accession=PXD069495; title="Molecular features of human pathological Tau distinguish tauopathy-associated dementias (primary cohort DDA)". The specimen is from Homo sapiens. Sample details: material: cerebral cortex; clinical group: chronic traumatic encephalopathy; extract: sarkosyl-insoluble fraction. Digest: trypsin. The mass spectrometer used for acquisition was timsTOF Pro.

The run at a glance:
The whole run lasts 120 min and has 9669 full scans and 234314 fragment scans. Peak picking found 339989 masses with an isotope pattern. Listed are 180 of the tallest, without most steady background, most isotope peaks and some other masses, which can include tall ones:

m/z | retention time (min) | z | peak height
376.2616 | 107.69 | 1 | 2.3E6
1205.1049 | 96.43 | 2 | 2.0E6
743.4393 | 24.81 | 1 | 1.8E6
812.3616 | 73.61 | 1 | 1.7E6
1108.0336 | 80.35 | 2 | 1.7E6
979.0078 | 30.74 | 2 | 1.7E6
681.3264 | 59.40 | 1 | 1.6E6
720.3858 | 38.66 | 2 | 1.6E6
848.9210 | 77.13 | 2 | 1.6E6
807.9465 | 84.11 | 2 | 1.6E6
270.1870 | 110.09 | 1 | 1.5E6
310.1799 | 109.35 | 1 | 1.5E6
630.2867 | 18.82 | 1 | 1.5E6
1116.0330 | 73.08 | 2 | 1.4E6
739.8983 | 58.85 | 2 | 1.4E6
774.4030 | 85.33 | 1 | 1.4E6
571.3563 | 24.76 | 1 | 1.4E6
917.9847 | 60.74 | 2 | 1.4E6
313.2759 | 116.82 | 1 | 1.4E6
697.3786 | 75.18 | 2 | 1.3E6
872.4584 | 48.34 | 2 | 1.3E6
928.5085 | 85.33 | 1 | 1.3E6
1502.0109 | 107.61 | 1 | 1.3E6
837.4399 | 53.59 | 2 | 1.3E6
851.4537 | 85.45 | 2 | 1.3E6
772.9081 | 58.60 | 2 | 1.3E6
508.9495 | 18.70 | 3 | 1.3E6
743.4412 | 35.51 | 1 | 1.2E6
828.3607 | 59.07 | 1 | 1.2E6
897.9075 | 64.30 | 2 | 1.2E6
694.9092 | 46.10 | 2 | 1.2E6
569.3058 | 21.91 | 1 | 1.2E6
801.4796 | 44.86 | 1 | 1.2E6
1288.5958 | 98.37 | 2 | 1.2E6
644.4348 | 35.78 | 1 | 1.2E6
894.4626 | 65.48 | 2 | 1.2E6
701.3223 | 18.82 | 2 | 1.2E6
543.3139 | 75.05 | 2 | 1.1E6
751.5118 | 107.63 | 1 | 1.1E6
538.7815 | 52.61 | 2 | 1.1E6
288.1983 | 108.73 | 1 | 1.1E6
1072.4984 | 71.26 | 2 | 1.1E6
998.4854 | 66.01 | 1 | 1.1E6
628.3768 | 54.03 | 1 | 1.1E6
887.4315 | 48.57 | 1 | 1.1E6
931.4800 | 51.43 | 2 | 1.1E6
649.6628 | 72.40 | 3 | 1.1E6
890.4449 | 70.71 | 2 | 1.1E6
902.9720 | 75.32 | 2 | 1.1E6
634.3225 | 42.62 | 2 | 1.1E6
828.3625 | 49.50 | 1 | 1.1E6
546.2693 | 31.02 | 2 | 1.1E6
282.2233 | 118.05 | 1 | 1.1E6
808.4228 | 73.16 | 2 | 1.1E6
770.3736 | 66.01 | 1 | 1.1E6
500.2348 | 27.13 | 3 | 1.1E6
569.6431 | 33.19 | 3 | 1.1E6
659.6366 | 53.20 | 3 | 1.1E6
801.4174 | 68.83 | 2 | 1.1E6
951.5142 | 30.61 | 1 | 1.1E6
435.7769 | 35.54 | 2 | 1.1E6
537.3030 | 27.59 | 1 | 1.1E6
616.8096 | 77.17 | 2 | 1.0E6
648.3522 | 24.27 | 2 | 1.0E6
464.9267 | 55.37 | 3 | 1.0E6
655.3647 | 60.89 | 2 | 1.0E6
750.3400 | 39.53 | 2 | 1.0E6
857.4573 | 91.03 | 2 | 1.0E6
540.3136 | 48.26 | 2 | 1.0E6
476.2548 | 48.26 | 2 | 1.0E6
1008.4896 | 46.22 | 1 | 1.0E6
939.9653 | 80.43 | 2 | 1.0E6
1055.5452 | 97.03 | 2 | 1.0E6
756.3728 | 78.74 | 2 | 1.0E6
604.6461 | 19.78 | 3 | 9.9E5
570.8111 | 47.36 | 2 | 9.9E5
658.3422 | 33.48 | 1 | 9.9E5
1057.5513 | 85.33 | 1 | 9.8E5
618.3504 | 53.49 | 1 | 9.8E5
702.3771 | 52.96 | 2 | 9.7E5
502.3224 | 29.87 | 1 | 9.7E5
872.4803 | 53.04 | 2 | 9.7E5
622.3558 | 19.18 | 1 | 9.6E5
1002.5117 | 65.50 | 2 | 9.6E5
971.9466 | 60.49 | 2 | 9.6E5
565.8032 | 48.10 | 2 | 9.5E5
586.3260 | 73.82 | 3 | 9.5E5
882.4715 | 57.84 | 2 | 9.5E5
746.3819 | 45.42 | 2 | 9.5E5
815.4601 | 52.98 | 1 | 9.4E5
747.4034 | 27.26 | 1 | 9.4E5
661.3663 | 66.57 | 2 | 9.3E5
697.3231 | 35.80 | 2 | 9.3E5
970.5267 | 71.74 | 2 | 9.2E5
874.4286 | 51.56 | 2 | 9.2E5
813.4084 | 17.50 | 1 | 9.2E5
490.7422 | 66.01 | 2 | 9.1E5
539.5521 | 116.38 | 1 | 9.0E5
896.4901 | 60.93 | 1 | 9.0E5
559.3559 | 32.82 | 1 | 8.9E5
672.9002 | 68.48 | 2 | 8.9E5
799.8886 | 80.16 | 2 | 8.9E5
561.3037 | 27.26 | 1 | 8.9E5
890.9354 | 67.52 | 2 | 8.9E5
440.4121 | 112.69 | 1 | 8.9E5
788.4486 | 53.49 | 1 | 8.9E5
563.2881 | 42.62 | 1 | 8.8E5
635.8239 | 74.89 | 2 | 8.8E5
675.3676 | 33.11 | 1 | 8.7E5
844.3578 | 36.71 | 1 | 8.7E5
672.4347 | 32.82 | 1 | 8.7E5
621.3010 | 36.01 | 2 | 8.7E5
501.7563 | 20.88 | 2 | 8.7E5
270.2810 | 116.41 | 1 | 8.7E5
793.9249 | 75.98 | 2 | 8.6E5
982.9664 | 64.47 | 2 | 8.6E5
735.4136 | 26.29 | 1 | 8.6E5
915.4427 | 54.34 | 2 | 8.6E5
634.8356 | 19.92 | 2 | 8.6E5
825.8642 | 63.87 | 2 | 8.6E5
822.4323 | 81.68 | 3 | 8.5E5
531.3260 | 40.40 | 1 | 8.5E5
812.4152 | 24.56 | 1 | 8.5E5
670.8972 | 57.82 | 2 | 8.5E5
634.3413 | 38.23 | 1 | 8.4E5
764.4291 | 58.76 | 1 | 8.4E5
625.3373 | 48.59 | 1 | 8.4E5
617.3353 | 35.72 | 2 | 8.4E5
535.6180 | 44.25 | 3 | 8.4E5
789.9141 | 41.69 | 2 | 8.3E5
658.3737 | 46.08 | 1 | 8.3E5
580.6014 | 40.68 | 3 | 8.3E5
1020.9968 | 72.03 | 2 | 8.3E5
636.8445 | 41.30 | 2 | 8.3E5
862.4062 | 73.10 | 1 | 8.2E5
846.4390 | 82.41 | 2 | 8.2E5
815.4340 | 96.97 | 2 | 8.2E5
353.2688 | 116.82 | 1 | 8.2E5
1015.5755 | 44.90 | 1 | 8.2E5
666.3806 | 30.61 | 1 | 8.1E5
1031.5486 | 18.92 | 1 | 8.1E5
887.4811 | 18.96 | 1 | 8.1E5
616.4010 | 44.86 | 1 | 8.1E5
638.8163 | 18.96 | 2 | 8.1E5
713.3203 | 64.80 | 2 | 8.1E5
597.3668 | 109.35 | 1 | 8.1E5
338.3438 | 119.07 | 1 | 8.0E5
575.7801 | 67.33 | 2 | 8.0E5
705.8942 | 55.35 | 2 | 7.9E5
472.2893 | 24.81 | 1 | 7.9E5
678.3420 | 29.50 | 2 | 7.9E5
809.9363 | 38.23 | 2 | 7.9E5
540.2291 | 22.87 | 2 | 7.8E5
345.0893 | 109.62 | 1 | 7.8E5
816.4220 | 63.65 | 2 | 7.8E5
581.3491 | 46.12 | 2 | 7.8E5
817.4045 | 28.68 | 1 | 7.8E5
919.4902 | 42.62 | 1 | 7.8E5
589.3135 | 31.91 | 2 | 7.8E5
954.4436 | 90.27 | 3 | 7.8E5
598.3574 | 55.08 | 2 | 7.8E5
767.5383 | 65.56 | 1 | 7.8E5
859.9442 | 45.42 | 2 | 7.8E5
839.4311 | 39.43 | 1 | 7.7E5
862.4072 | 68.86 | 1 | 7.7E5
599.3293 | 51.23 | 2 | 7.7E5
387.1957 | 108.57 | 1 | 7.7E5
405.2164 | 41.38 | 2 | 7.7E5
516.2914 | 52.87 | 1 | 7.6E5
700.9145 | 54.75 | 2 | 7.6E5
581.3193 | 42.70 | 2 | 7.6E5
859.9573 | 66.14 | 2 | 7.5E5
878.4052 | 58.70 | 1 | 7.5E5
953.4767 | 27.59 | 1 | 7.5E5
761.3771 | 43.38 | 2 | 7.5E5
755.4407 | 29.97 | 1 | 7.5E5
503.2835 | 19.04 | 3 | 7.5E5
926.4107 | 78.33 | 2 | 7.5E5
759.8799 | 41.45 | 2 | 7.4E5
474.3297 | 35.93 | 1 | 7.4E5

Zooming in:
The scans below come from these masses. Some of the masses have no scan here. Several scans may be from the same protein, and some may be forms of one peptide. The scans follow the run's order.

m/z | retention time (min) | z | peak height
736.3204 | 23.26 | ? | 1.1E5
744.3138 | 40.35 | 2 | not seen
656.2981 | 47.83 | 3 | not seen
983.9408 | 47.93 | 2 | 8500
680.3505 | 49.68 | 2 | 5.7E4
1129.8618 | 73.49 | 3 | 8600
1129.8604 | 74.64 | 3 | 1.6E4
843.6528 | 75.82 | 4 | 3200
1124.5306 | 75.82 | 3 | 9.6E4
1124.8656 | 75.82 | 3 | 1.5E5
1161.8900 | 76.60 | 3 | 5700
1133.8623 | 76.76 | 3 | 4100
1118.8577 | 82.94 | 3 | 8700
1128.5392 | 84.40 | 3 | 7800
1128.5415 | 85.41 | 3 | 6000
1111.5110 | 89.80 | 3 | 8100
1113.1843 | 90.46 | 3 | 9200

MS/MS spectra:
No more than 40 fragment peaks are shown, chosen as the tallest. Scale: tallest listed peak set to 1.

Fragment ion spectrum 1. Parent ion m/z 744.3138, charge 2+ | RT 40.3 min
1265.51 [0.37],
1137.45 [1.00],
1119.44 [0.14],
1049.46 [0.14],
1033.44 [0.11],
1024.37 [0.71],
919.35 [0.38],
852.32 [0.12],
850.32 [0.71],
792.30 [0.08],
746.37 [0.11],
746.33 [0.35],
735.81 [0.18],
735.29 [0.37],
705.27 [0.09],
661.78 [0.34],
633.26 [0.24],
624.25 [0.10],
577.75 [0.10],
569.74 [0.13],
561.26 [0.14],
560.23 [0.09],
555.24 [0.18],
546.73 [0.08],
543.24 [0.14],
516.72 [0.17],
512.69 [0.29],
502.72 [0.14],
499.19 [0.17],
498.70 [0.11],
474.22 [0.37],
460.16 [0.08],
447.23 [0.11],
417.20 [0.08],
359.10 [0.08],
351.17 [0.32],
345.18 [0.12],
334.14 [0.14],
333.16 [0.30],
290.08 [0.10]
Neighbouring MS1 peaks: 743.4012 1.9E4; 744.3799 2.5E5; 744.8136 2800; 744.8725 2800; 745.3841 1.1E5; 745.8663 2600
Ions assigned:
* 351.17 = y3 +QGF
* 345.18 = b3 +KES
* 474.22 = b4 +E
* 561.26 = b5 +S
* 735.29 = b6 +C[Propionamide]
* 850.32 = b7 +D
* 1024.37 = b8 +C[Propionamide]
* 512.69 = b8^2+
* 1137.45 = b9 +L
* 1265.51 = b10 +Q
* 633.26 = b10^2+
* 661.78 = b11^2+ +G
* 333.16 = y3-H2O
* 334.14 = y3-NH3
* 447.23 = y4-NH3
* 543.24 = b5-H2O
* 1119.44 = b9-H2O
* 560.23 = b9-H2O^2+
* 624.25 = b10-H2O^2+
* 735.81 = parent-NH3^2+
First choice: KESESC[Propionamide]DC[Propionamide]LQGF 99%

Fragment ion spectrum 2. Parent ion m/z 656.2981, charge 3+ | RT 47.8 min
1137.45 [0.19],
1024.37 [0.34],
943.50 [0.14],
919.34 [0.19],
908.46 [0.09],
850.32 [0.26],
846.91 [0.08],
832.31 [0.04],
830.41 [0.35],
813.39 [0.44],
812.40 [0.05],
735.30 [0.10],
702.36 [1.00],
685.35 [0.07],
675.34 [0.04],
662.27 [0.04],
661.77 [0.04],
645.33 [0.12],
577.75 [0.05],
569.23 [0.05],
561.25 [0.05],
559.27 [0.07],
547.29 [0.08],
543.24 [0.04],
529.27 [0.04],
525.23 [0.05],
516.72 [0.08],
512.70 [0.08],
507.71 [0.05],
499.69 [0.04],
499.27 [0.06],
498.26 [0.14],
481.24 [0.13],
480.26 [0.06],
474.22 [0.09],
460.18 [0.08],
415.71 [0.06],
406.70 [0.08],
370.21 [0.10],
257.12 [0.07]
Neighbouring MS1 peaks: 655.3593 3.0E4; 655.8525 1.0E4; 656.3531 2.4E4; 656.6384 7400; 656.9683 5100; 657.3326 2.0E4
Against scan 1, the neutral mass is about 479.26 Da heavier. Recurring here: scan 1's b4, b5, b6, b7, b8, b8^2+, b9 and b11^2+.
Ions assigned:
* 257.12 = y2 +TH
* 370.21 = y3 +L
* 498.26 = y4 +Q
* 645.33 = y5 +F
* 702.36 = y6 +G
* 830.41 = y7 +Q
* 415.71 = y7^2+
* 943.50 = y8 +L
* 559.27 = y9^2+ +C[Propionamide]
* 474.22 = b4
* 561.25 = b5 +S
* 735.30 = b6 +C[Propionamide]
* 850.32 = b7 +D
* 1024.37 = b8 +C[Propionamide]
* 512.70 = b8^2+
* 1137.45 = b9 +L
* 569.23 = b9^2+
* 661.77 = b11^2+ +QG
* 480.26 = y4-H2O
* 481.24 = y4-NH3
* 812.40 = y7-H2O
* 813.39 = y7-NH3
* 406.70 = y7-H2O^2+
* 543.24 = b5-H2O
* 832.31 = b7-H2O
* 662.27 = b11^2+ isotope
First choice: KESESC[Propionamide]DC[Propionamide]LQGFQLTH 99%

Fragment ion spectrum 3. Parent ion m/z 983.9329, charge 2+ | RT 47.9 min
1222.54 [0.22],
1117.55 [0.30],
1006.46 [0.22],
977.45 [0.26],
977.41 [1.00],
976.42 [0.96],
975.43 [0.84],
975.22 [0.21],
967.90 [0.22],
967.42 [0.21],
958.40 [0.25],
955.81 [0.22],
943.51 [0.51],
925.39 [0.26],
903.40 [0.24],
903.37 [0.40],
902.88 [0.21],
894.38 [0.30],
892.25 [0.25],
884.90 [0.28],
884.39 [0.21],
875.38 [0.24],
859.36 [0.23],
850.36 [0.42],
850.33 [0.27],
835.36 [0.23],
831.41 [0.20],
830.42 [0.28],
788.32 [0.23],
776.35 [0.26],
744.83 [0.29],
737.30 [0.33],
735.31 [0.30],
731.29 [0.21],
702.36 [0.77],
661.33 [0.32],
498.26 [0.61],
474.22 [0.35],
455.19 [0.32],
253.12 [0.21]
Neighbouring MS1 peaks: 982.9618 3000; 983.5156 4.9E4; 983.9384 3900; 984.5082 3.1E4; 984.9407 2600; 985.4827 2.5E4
The same neutral mass as scan 2, in a different charge state and at about the same time. Recurring here: that scan's b4, b6, b7, y4, y6, y7 and y8.
Ions assigned:
* 498.26 = y4
* 702.36 = y6 +GF
* 830.42 = y7 +Q
* 943.51 = y8 +L
* 1117.55 = y9 +C[Propionamide]
* 474.22 = b4
* 735.31 = b6 +SC[Propionamide]
* 850.33 = b7 +D
* 975.43 = parent-NH3^2+
First choice: KESESC[Propionamide]DC[Propionamide]LQGFQLTH 85%

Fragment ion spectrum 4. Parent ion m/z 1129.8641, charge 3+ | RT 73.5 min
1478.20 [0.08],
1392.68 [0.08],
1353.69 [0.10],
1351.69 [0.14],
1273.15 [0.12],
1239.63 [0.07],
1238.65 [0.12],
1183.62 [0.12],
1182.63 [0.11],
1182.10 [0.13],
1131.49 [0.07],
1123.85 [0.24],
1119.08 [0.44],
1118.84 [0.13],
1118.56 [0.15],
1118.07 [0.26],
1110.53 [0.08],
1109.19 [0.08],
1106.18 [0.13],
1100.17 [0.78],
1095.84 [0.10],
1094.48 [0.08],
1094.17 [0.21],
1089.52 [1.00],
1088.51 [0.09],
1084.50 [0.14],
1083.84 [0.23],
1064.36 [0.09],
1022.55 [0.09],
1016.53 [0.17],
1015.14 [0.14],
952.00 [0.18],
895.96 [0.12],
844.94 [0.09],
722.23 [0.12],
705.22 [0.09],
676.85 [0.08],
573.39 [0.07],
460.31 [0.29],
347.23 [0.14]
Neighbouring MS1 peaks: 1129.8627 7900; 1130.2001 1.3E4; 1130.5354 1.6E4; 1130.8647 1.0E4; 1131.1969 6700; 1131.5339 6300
Ions assigned: -
First choice: unidentified

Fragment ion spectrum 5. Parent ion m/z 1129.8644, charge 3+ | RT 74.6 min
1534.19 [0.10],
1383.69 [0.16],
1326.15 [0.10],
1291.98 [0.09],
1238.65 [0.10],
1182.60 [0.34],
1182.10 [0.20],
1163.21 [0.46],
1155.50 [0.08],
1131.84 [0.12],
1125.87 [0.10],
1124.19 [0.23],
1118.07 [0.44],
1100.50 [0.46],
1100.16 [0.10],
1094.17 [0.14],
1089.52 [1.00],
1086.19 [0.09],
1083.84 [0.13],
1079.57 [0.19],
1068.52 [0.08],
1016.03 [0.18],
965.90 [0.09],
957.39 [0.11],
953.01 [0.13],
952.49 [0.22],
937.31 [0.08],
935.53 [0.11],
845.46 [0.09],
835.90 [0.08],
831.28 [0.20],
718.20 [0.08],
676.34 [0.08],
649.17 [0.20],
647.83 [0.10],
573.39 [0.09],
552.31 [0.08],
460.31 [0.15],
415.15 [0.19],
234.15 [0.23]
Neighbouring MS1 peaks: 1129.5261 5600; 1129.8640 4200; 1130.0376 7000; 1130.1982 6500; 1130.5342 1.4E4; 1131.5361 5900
Ions assigned: -
First choice: not identified

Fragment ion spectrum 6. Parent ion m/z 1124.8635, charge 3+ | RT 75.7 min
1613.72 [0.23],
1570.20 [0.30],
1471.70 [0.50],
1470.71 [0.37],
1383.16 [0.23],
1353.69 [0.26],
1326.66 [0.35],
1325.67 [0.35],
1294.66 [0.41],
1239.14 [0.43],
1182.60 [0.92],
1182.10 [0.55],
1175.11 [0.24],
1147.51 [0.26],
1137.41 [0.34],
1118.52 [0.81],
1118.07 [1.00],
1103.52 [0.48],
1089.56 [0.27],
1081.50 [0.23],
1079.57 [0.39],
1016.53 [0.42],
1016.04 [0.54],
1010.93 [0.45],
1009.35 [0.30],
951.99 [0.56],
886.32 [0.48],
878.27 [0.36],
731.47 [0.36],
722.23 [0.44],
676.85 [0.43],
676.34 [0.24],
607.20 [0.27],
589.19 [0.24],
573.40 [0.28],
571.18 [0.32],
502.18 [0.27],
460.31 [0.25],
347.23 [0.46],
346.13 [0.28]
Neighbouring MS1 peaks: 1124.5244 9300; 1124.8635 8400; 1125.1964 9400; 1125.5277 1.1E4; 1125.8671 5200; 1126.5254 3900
Ions assigned:
* 347.23 = y3 +ISK
* 460.31 = y4 +L
* 573.40 = y5 +L
* 731.47 = y7 +GT
* 1079.57 = y11
* 1294.66 = y14 +GGT
* 676.34 = y15^2+ +G
* 951.99 = y20^2+
* 1016.04 = y21^2+ +Q
* 1089.56 = y22^2+ +F
* 1118.07 = y23^2+ +G
* 1182.10 = y24^2+ +Q
* 1325.67 = y26^2+ +C[Propionamide]L
* 1383.16 = y27^2+ +D
* 1081.50 = y31^3+
* 346.13 = b3 +ESE
* 607.20 = b5 +SC[Propionamide]
* 722.23 = b6 +D
* 1009.35 = b8 +C[Propionamide]L
* 1137.41 = b9 +Q
* 1010.93 = b17^2+
* 589.19 = b5-H2O
* 878.27 = b7-H2O
* 1118.52 = parent-H2O^3+
* 1182.60 = y24^2+ isotope
First choice: ESESC[Propionamide]DC[Propionamide]LQGFQLTHSLGGGTGSGM[Oxidation]GTLLISK selected as M+1 90%

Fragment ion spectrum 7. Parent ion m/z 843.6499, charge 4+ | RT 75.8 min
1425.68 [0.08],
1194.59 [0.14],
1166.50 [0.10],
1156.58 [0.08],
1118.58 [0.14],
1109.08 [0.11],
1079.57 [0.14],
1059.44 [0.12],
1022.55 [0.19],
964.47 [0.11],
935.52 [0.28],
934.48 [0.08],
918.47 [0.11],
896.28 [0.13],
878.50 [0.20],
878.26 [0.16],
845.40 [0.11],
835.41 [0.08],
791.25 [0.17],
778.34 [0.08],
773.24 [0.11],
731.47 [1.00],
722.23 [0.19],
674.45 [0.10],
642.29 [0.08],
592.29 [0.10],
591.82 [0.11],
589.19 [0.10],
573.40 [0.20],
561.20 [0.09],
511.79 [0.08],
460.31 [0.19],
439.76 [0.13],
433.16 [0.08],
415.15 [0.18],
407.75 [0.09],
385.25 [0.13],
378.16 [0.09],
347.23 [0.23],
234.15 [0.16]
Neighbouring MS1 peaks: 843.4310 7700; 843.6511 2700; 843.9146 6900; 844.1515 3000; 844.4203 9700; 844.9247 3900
Ions assigned:
* 234.15 = y2 +SK
* 347.23 = y3 +I
* 460.31 = y4 +L
* 573.40 = y5 +L
* 674.45 = y6 +T
* 731.47 = y7 +G
* 878.50 = y8 +M[Oxidation]
* 439.76 = y8^2+
* 935.52 = y9 +G
* 1022.55 = y10 +S
* 511.79 = y10^2+
* 1079.57 = y11 +G
* 433.16 = b4
* 722.23 = b6 +C[Propionamide]D
* 896.28 = b7 +C[Propionamide]
* 407.75 = y8-CH4SO^2+
* 1109.08 = y23-H2O^2+
* 415.15 = b4-H2O
* 589.19 = b5-H2O
* 878.26 = b7-H2O
* 1059.44 = b19-NH3^2+
* 1166.50 = b22-H2O^2+
First choice: ESESC[Propionamide]DC[Propionamide]LQGFQLTHSLGGGTGSGM[Oxidation]GTLLISK 90%

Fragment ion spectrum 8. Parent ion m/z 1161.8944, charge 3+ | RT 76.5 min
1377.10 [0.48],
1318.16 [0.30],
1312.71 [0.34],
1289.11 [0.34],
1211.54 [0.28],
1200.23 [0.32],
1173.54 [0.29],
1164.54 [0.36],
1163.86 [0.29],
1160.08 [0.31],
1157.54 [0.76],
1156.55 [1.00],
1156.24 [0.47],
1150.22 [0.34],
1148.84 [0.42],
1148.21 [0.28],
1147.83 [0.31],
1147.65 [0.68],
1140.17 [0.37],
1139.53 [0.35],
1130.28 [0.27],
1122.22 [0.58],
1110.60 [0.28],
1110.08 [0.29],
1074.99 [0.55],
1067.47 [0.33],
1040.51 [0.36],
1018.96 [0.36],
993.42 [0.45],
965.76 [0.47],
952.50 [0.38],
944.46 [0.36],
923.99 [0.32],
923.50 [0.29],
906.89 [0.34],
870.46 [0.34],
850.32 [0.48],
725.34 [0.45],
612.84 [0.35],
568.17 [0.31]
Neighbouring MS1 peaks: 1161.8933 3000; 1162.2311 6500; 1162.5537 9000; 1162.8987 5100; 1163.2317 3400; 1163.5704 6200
Ions assigned:
* 1110.08 = y23^2+
* 850.32 = b7
* 1074.99 = b18^2+
* 1377.10 = b26^2+
* 1156.24 = parent-NH3^3+
First choice: KESESC[Propionamide]DC[Propionamide]LQGFQLTHSLGGGTGSGMGTLLISK 60%

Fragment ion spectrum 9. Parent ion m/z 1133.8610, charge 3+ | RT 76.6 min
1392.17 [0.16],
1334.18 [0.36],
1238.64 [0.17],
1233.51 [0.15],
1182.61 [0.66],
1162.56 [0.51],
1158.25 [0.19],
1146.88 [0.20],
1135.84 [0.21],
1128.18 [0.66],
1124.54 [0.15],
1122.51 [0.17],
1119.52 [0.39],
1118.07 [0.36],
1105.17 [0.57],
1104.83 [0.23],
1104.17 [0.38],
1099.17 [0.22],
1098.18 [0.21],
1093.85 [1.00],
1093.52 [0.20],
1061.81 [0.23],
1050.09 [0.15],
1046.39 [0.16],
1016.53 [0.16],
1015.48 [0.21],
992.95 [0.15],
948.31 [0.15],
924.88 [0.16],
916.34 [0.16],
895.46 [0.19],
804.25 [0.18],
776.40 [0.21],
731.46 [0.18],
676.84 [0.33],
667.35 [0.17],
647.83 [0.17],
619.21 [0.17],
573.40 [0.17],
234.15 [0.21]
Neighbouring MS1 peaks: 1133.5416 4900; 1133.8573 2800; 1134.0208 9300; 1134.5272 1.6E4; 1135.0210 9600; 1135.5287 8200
Ions assigned:
* 234.15 = y2 +SK
* 573.40 = y5 +LLI
* 731.46 = y7 +GT
* 647.83 = y14^2+
* 776.40 = y17^2+ +SLG
* 895.46 = y19^2+ +TH
* 1118.07 = y23^2+
* 1238.64 = y25^2+ +LQ
* 924.88 = b15^2+
* 667.35 = y15-H2O^2+
* 1128.18 = parent-NH3^3+
First choice: [Formyl]-ESESC[Propionamide]DC[Propionamide]LQGFQLTHSLGGGTGSGM[Oxidation]GTLLISK 30%

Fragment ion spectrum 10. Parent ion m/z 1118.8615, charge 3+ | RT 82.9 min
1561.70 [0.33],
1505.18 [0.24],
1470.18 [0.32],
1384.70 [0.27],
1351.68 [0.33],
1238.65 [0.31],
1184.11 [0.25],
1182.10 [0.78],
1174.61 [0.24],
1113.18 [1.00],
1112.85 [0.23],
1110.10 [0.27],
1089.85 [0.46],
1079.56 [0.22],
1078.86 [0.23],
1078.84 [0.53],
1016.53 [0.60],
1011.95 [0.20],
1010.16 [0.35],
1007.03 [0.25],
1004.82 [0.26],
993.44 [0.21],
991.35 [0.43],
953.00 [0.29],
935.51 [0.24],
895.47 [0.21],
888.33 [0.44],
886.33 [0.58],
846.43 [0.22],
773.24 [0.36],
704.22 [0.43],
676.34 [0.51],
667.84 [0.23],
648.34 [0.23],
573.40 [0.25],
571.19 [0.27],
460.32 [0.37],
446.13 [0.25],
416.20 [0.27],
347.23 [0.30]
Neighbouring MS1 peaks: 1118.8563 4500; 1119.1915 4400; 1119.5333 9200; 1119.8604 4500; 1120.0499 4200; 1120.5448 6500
Ions assigned: -
First choice: no peptide assigned

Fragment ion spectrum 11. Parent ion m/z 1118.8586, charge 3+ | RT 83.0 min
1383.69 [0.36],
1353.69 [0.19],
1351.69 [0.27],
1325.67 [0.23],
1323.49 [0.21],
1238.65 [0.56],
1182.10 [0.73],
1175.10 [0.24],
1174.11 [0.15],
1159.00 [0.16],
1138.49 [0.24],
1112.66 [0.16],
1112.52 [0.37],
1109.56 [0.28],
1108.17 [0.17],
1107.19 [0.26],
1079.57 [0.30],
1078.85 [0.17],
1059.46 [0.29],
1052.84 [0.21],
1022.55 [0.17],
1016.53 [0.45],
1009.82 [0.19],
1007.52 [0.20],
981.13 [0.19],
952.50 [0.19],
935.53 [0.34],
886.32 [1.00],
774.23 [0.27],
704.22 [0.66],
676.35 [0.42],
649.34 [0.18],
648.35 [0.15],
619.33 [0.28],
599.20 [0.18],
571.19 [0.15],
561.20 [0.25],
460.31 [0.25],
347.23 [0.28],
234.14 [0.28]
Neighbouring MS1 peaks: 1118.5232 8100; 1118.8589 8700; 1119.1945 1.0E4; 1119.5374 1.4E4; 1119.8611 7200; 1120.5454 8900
Ions assigned: -
First choice: no confident match

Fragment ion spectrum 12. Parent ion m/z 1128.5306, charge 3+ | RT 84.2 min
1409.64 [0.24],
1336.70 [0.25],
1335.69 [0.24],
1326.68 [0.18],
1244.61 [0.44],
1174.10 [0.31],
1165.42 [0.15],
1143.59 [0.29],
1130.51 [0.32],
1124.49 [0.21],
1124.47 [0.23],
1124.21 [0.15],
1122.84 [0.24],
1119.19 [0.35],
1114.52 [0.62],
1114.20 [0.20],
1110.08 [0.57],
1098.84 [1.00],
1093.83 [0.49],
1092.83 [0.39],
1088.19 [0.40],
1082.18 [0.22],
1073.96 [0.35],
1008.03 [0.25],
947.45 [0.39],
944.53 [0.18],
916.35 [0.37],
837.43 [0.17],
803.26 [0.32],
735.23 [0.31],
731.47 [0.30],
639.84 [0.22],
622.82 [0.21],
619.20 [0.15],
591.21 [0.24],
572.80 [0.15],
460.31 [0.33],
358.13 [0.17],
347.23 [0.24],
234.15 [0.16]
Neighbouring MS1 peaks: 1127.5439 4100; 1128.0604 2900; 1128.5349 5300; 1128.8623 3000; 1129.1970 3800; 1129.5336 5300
Ions assigned:
* 234.15 = y2 +SK
* 347.23 = y3 +I
* 460.31 = y4 +L
* 731.47 = y7 +GTL
* 639.84 = y14^2+
* 1335.69 = y15 +G
* 1008.03 = y21^2+
* 1110.08 = y23^2+ +GF
* 1174.10 = y24^2+ +Q
* 1165.42 = b9
* 1122.84 = parent-NH3^3+
* 1336.70 = y15 isotope
First choice: [Formyl]-ESESC[Propionamide]DC[Propionamide]LQGFQLTHSLGGGTGSGMGTLLISK 25%

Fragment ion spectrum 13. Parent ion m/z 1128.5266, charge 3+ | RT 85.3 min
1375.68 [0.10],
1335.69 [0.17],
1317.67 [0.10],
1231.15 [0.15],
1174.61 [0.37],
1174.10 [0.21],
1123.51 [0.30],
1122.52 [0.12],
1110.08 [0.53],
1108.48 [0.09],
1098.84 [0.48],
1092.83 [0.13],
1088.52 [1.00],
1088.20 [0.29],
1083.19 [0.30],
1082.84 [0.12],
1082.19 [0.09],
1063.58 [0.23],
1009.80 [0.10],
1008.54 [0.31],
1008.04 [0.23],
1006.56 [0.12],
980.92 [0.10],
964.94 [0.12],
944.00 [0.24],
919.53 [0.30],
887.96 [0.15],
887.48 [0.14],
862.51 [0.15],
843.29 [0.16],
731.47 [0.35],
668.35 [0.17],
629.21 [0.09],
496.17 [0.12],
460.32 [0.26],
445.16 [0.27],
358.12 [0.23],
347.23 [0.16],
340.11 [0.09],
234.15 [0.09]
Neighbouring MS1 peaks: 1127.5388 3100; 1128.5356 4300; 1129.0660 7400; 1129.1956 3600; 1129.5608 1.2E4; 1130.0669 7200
Ions assigned:
* 234.15 = y2 +SK
* 347.23 = y3 +I
* 460.32 = y4 +L
* 731.47 = y7 +GTL
* 862.51 = y8 +M
* 919.53 = y9 +G
* 1006.56 = y10 +S
* 1063.58 = y11 +G
* 1335.69 = y15
* 668.35 = y15^2+
* 944.00 = y20^2+
* 1008.04 = y21^2+ +Q
* 1110.08 = y23^2+ +GF
* 1174.10 = y24^2+ +Q
* 1317.67 = y26^2+ +C[Propionamide]L
* 1122.52 = parent-H2O^3+
* 1008.54 = y21^2+ isotope
* 1174.61 = y24^2+ isotope
First choice: [Formyl]-ESESC[Propionamide]DC[Propionamide]LQGFQLTHSLGGGTGSGMGTLLISK 20%; else ES[Formyl]ESC[Propionamide]DC[Propionamide]LQGFQLTHSLGGGTGSGMGTLLISK 5%; else ESES[Formyl]C[Propionamide]DC[Propionamide]LQGFQLTHSLGGGTGSGMGTLLISK 5%
Too few site-determining ions to place the modification firmly.

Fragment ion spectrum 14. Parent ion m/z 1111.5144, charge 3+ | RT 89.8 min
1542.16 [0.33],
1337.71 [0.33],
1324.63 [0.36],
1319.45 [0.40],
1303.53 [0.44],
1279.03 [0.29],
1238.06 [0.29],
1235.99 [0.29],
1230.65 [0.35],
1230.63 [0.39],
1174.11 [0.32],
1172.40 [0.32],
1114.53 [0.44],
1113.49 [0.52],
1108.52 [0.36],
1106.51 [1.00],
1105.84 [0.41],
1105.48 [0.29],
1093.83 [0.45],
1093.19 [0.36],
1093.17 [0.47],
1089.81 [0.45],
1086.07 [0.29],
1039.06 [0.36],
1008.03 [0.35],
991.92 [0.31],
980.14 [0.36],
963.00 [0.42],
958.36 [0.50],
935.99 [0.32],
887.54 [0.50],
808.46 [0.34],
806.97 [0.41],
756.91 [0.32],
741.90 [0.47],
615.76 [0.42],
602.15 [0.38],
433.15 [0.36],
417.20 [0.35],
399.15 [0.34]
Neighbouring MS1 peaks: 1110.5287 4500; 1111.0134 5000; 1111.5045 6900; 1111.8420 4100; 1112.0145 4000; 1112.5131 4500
Ions assigned:
* 1008.03 = y21^2+
* 1174.11 = y24^2+ +QGF
* 1230.65 = y25^2+ +L
* 433.15 = b4
* 1105.84 = parent-NH3^3+
First choice: ESESC[Trioxidation]DC[Propionamide]LQGFQLTHSLGGGTGSGMGTLLISK 35%

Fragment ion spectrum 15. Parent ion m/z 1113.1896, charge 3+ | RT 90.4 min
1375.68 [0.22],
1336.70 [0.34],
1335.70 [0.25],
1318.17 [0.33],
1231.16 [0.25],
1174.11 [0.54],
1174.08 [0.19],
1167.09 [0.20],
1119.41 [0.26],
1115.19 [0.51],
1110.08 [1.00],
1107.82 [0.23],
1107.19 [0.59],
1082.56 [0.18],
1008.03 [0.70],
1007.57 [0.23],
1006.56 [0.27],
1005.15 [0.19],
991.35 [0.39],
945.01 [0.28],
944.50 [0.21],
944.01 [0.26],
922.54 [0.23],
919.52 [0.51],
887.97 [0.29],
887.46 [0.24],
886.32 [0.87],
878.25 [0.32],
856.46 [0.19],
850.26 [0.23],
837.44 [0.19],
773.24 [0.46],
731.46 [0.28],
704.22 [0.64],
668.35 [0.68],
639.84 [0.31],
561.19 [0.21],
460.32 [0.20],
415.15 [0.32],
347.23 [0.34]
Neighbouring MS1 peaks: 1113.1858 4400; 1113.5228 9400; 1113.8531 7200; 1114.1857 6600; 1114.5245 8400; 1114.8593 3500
Ions assigned:
* 347.23 = y3 +ISK
* 460.32 = y4 +L
* 731.46 = y7 +GTL
* 919.52 = y9 +GM
* 1006.56 = y10 +S
* 639.84 = y14^2+
* 1335.70 = y15 +G
* 668.35 = y15^2+
* 887.46 = y19^2+
* 944.01 = y20^2+ +L
* 1008.03 = y21^2+ +Q
* 1110.08 = y23^2+ +GF
* 1174.11 = y24^2+ +Q
* 415.15 = b4
* 704.22 = b6 +C[Propionamide]D
* 878.25 = b7 +C[Propionamide]
* 991.35 = b8 +L
* 1119.41 = b9 +Q
* 1107.19 = parent-H2O^3+
* 887.97 = y19^2+ isotope
* 1336.70 = y15 isotope
First choice: [Glu->pyro-Glu]-ESESC[Propionamide]DC[Propionamide]LQGFQLTHSLGGGTGSGMGTLLISK 40%

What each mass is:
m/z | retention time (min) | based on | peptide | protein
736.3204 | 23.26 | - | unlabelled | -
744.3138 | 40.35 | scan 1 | KESESC[Propionamide]DC[Propionamide]LQGF | TUBB2A (or a close relative)
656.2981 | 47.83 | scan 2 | KESESC[Propionamide]DC[Propionamide]LQGFQLTH | TUBB2A (or a close relative)
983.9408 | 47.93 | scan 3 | KESESC[Propionamide]DC[Propionamide]LQGFQLTH | TUBB2A (or a close relative)
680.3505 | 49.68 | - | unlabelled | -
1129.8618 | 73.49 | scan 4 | unlabelled | -
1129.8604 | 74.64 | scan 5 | unlabelled | -
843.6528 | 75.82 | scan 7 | ESESC[Propionamide]DC[Propionamide]LQGFQLTHSLGGGTGSGM[Oxidation]GTLLISK | TUBB2A (or a close relative)
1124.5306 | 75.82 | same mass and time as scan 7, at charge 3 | ESESC[Propionamide]DC[Propionamide]LQGFQLTHSLGGGTGSGM[Oxidation]GTLLISK | TUBB2A (or a close relative)
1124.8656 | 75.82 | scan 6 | ESESC[Propionamide]DC[Propionamide]LQGFQLTHSLGGGTGSGM[Oxidation]GTLLISK selected as M+1 | TUBB2A (or a close relative)
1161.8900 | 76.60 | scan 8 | KESESC[Propionamide]DC[Propionamide]LQGFQLTHSLGGGTGSGMGTLLISK (uncertain) | TUBB2A (or a close relative), if the peptide is right
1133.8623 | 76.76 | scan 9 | [Formyl]-ESESC[Propionamide]DC[Propionamide]LQGFQLTHSLGGGTGSGM[Oxidation]GTLLISK (only a guess) | TUBB2A (or a close relative), if the peptide is right
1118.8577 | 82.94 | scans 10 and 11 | unlabelled | -
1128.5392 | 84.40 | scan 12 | [Formyl]-ESESC[Propionamide]DC[Propionamide]LQGFQLTHSLGGGTGSGMGTLLISK (only a guess) | TUBB2A (or a close relative), if the peptide is right
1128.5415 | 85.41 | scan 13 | [Formyl]-ESESC[Propionamide]DC[Propionamide]LQGFQLTHSLGGGTGSGMGTLLISK (only a guess) | TUBB2A (or a close relative), if the peptide is right
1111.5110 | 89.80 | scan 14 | ESESC[Trioxidation]DC[Propionamide]LQGFQLTHSLGGGTGSGMGTLLISK (only a guess) | TUBB2A (or a close relative), if the peptide is right
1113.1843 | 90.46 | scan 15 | [Glu->pyro-Glu]-ESESC[Propionamide]DC[Propionamide]LQGFQLTHSLGGGTGSGMGTLLISK (only a guess) | TUBB2A (or a close relative), if the peptide is right

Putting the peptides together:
- Scans 1, 2, 3, 6 and 7: 3 peptides of Tubulin beta-2A chain (TUBB2A, Q13885). These scans cover residues 122-154 of its 445 residues. Each could also come from a close relative. Scans 8, 9, 12, 13, 14 and 15 may belong here too.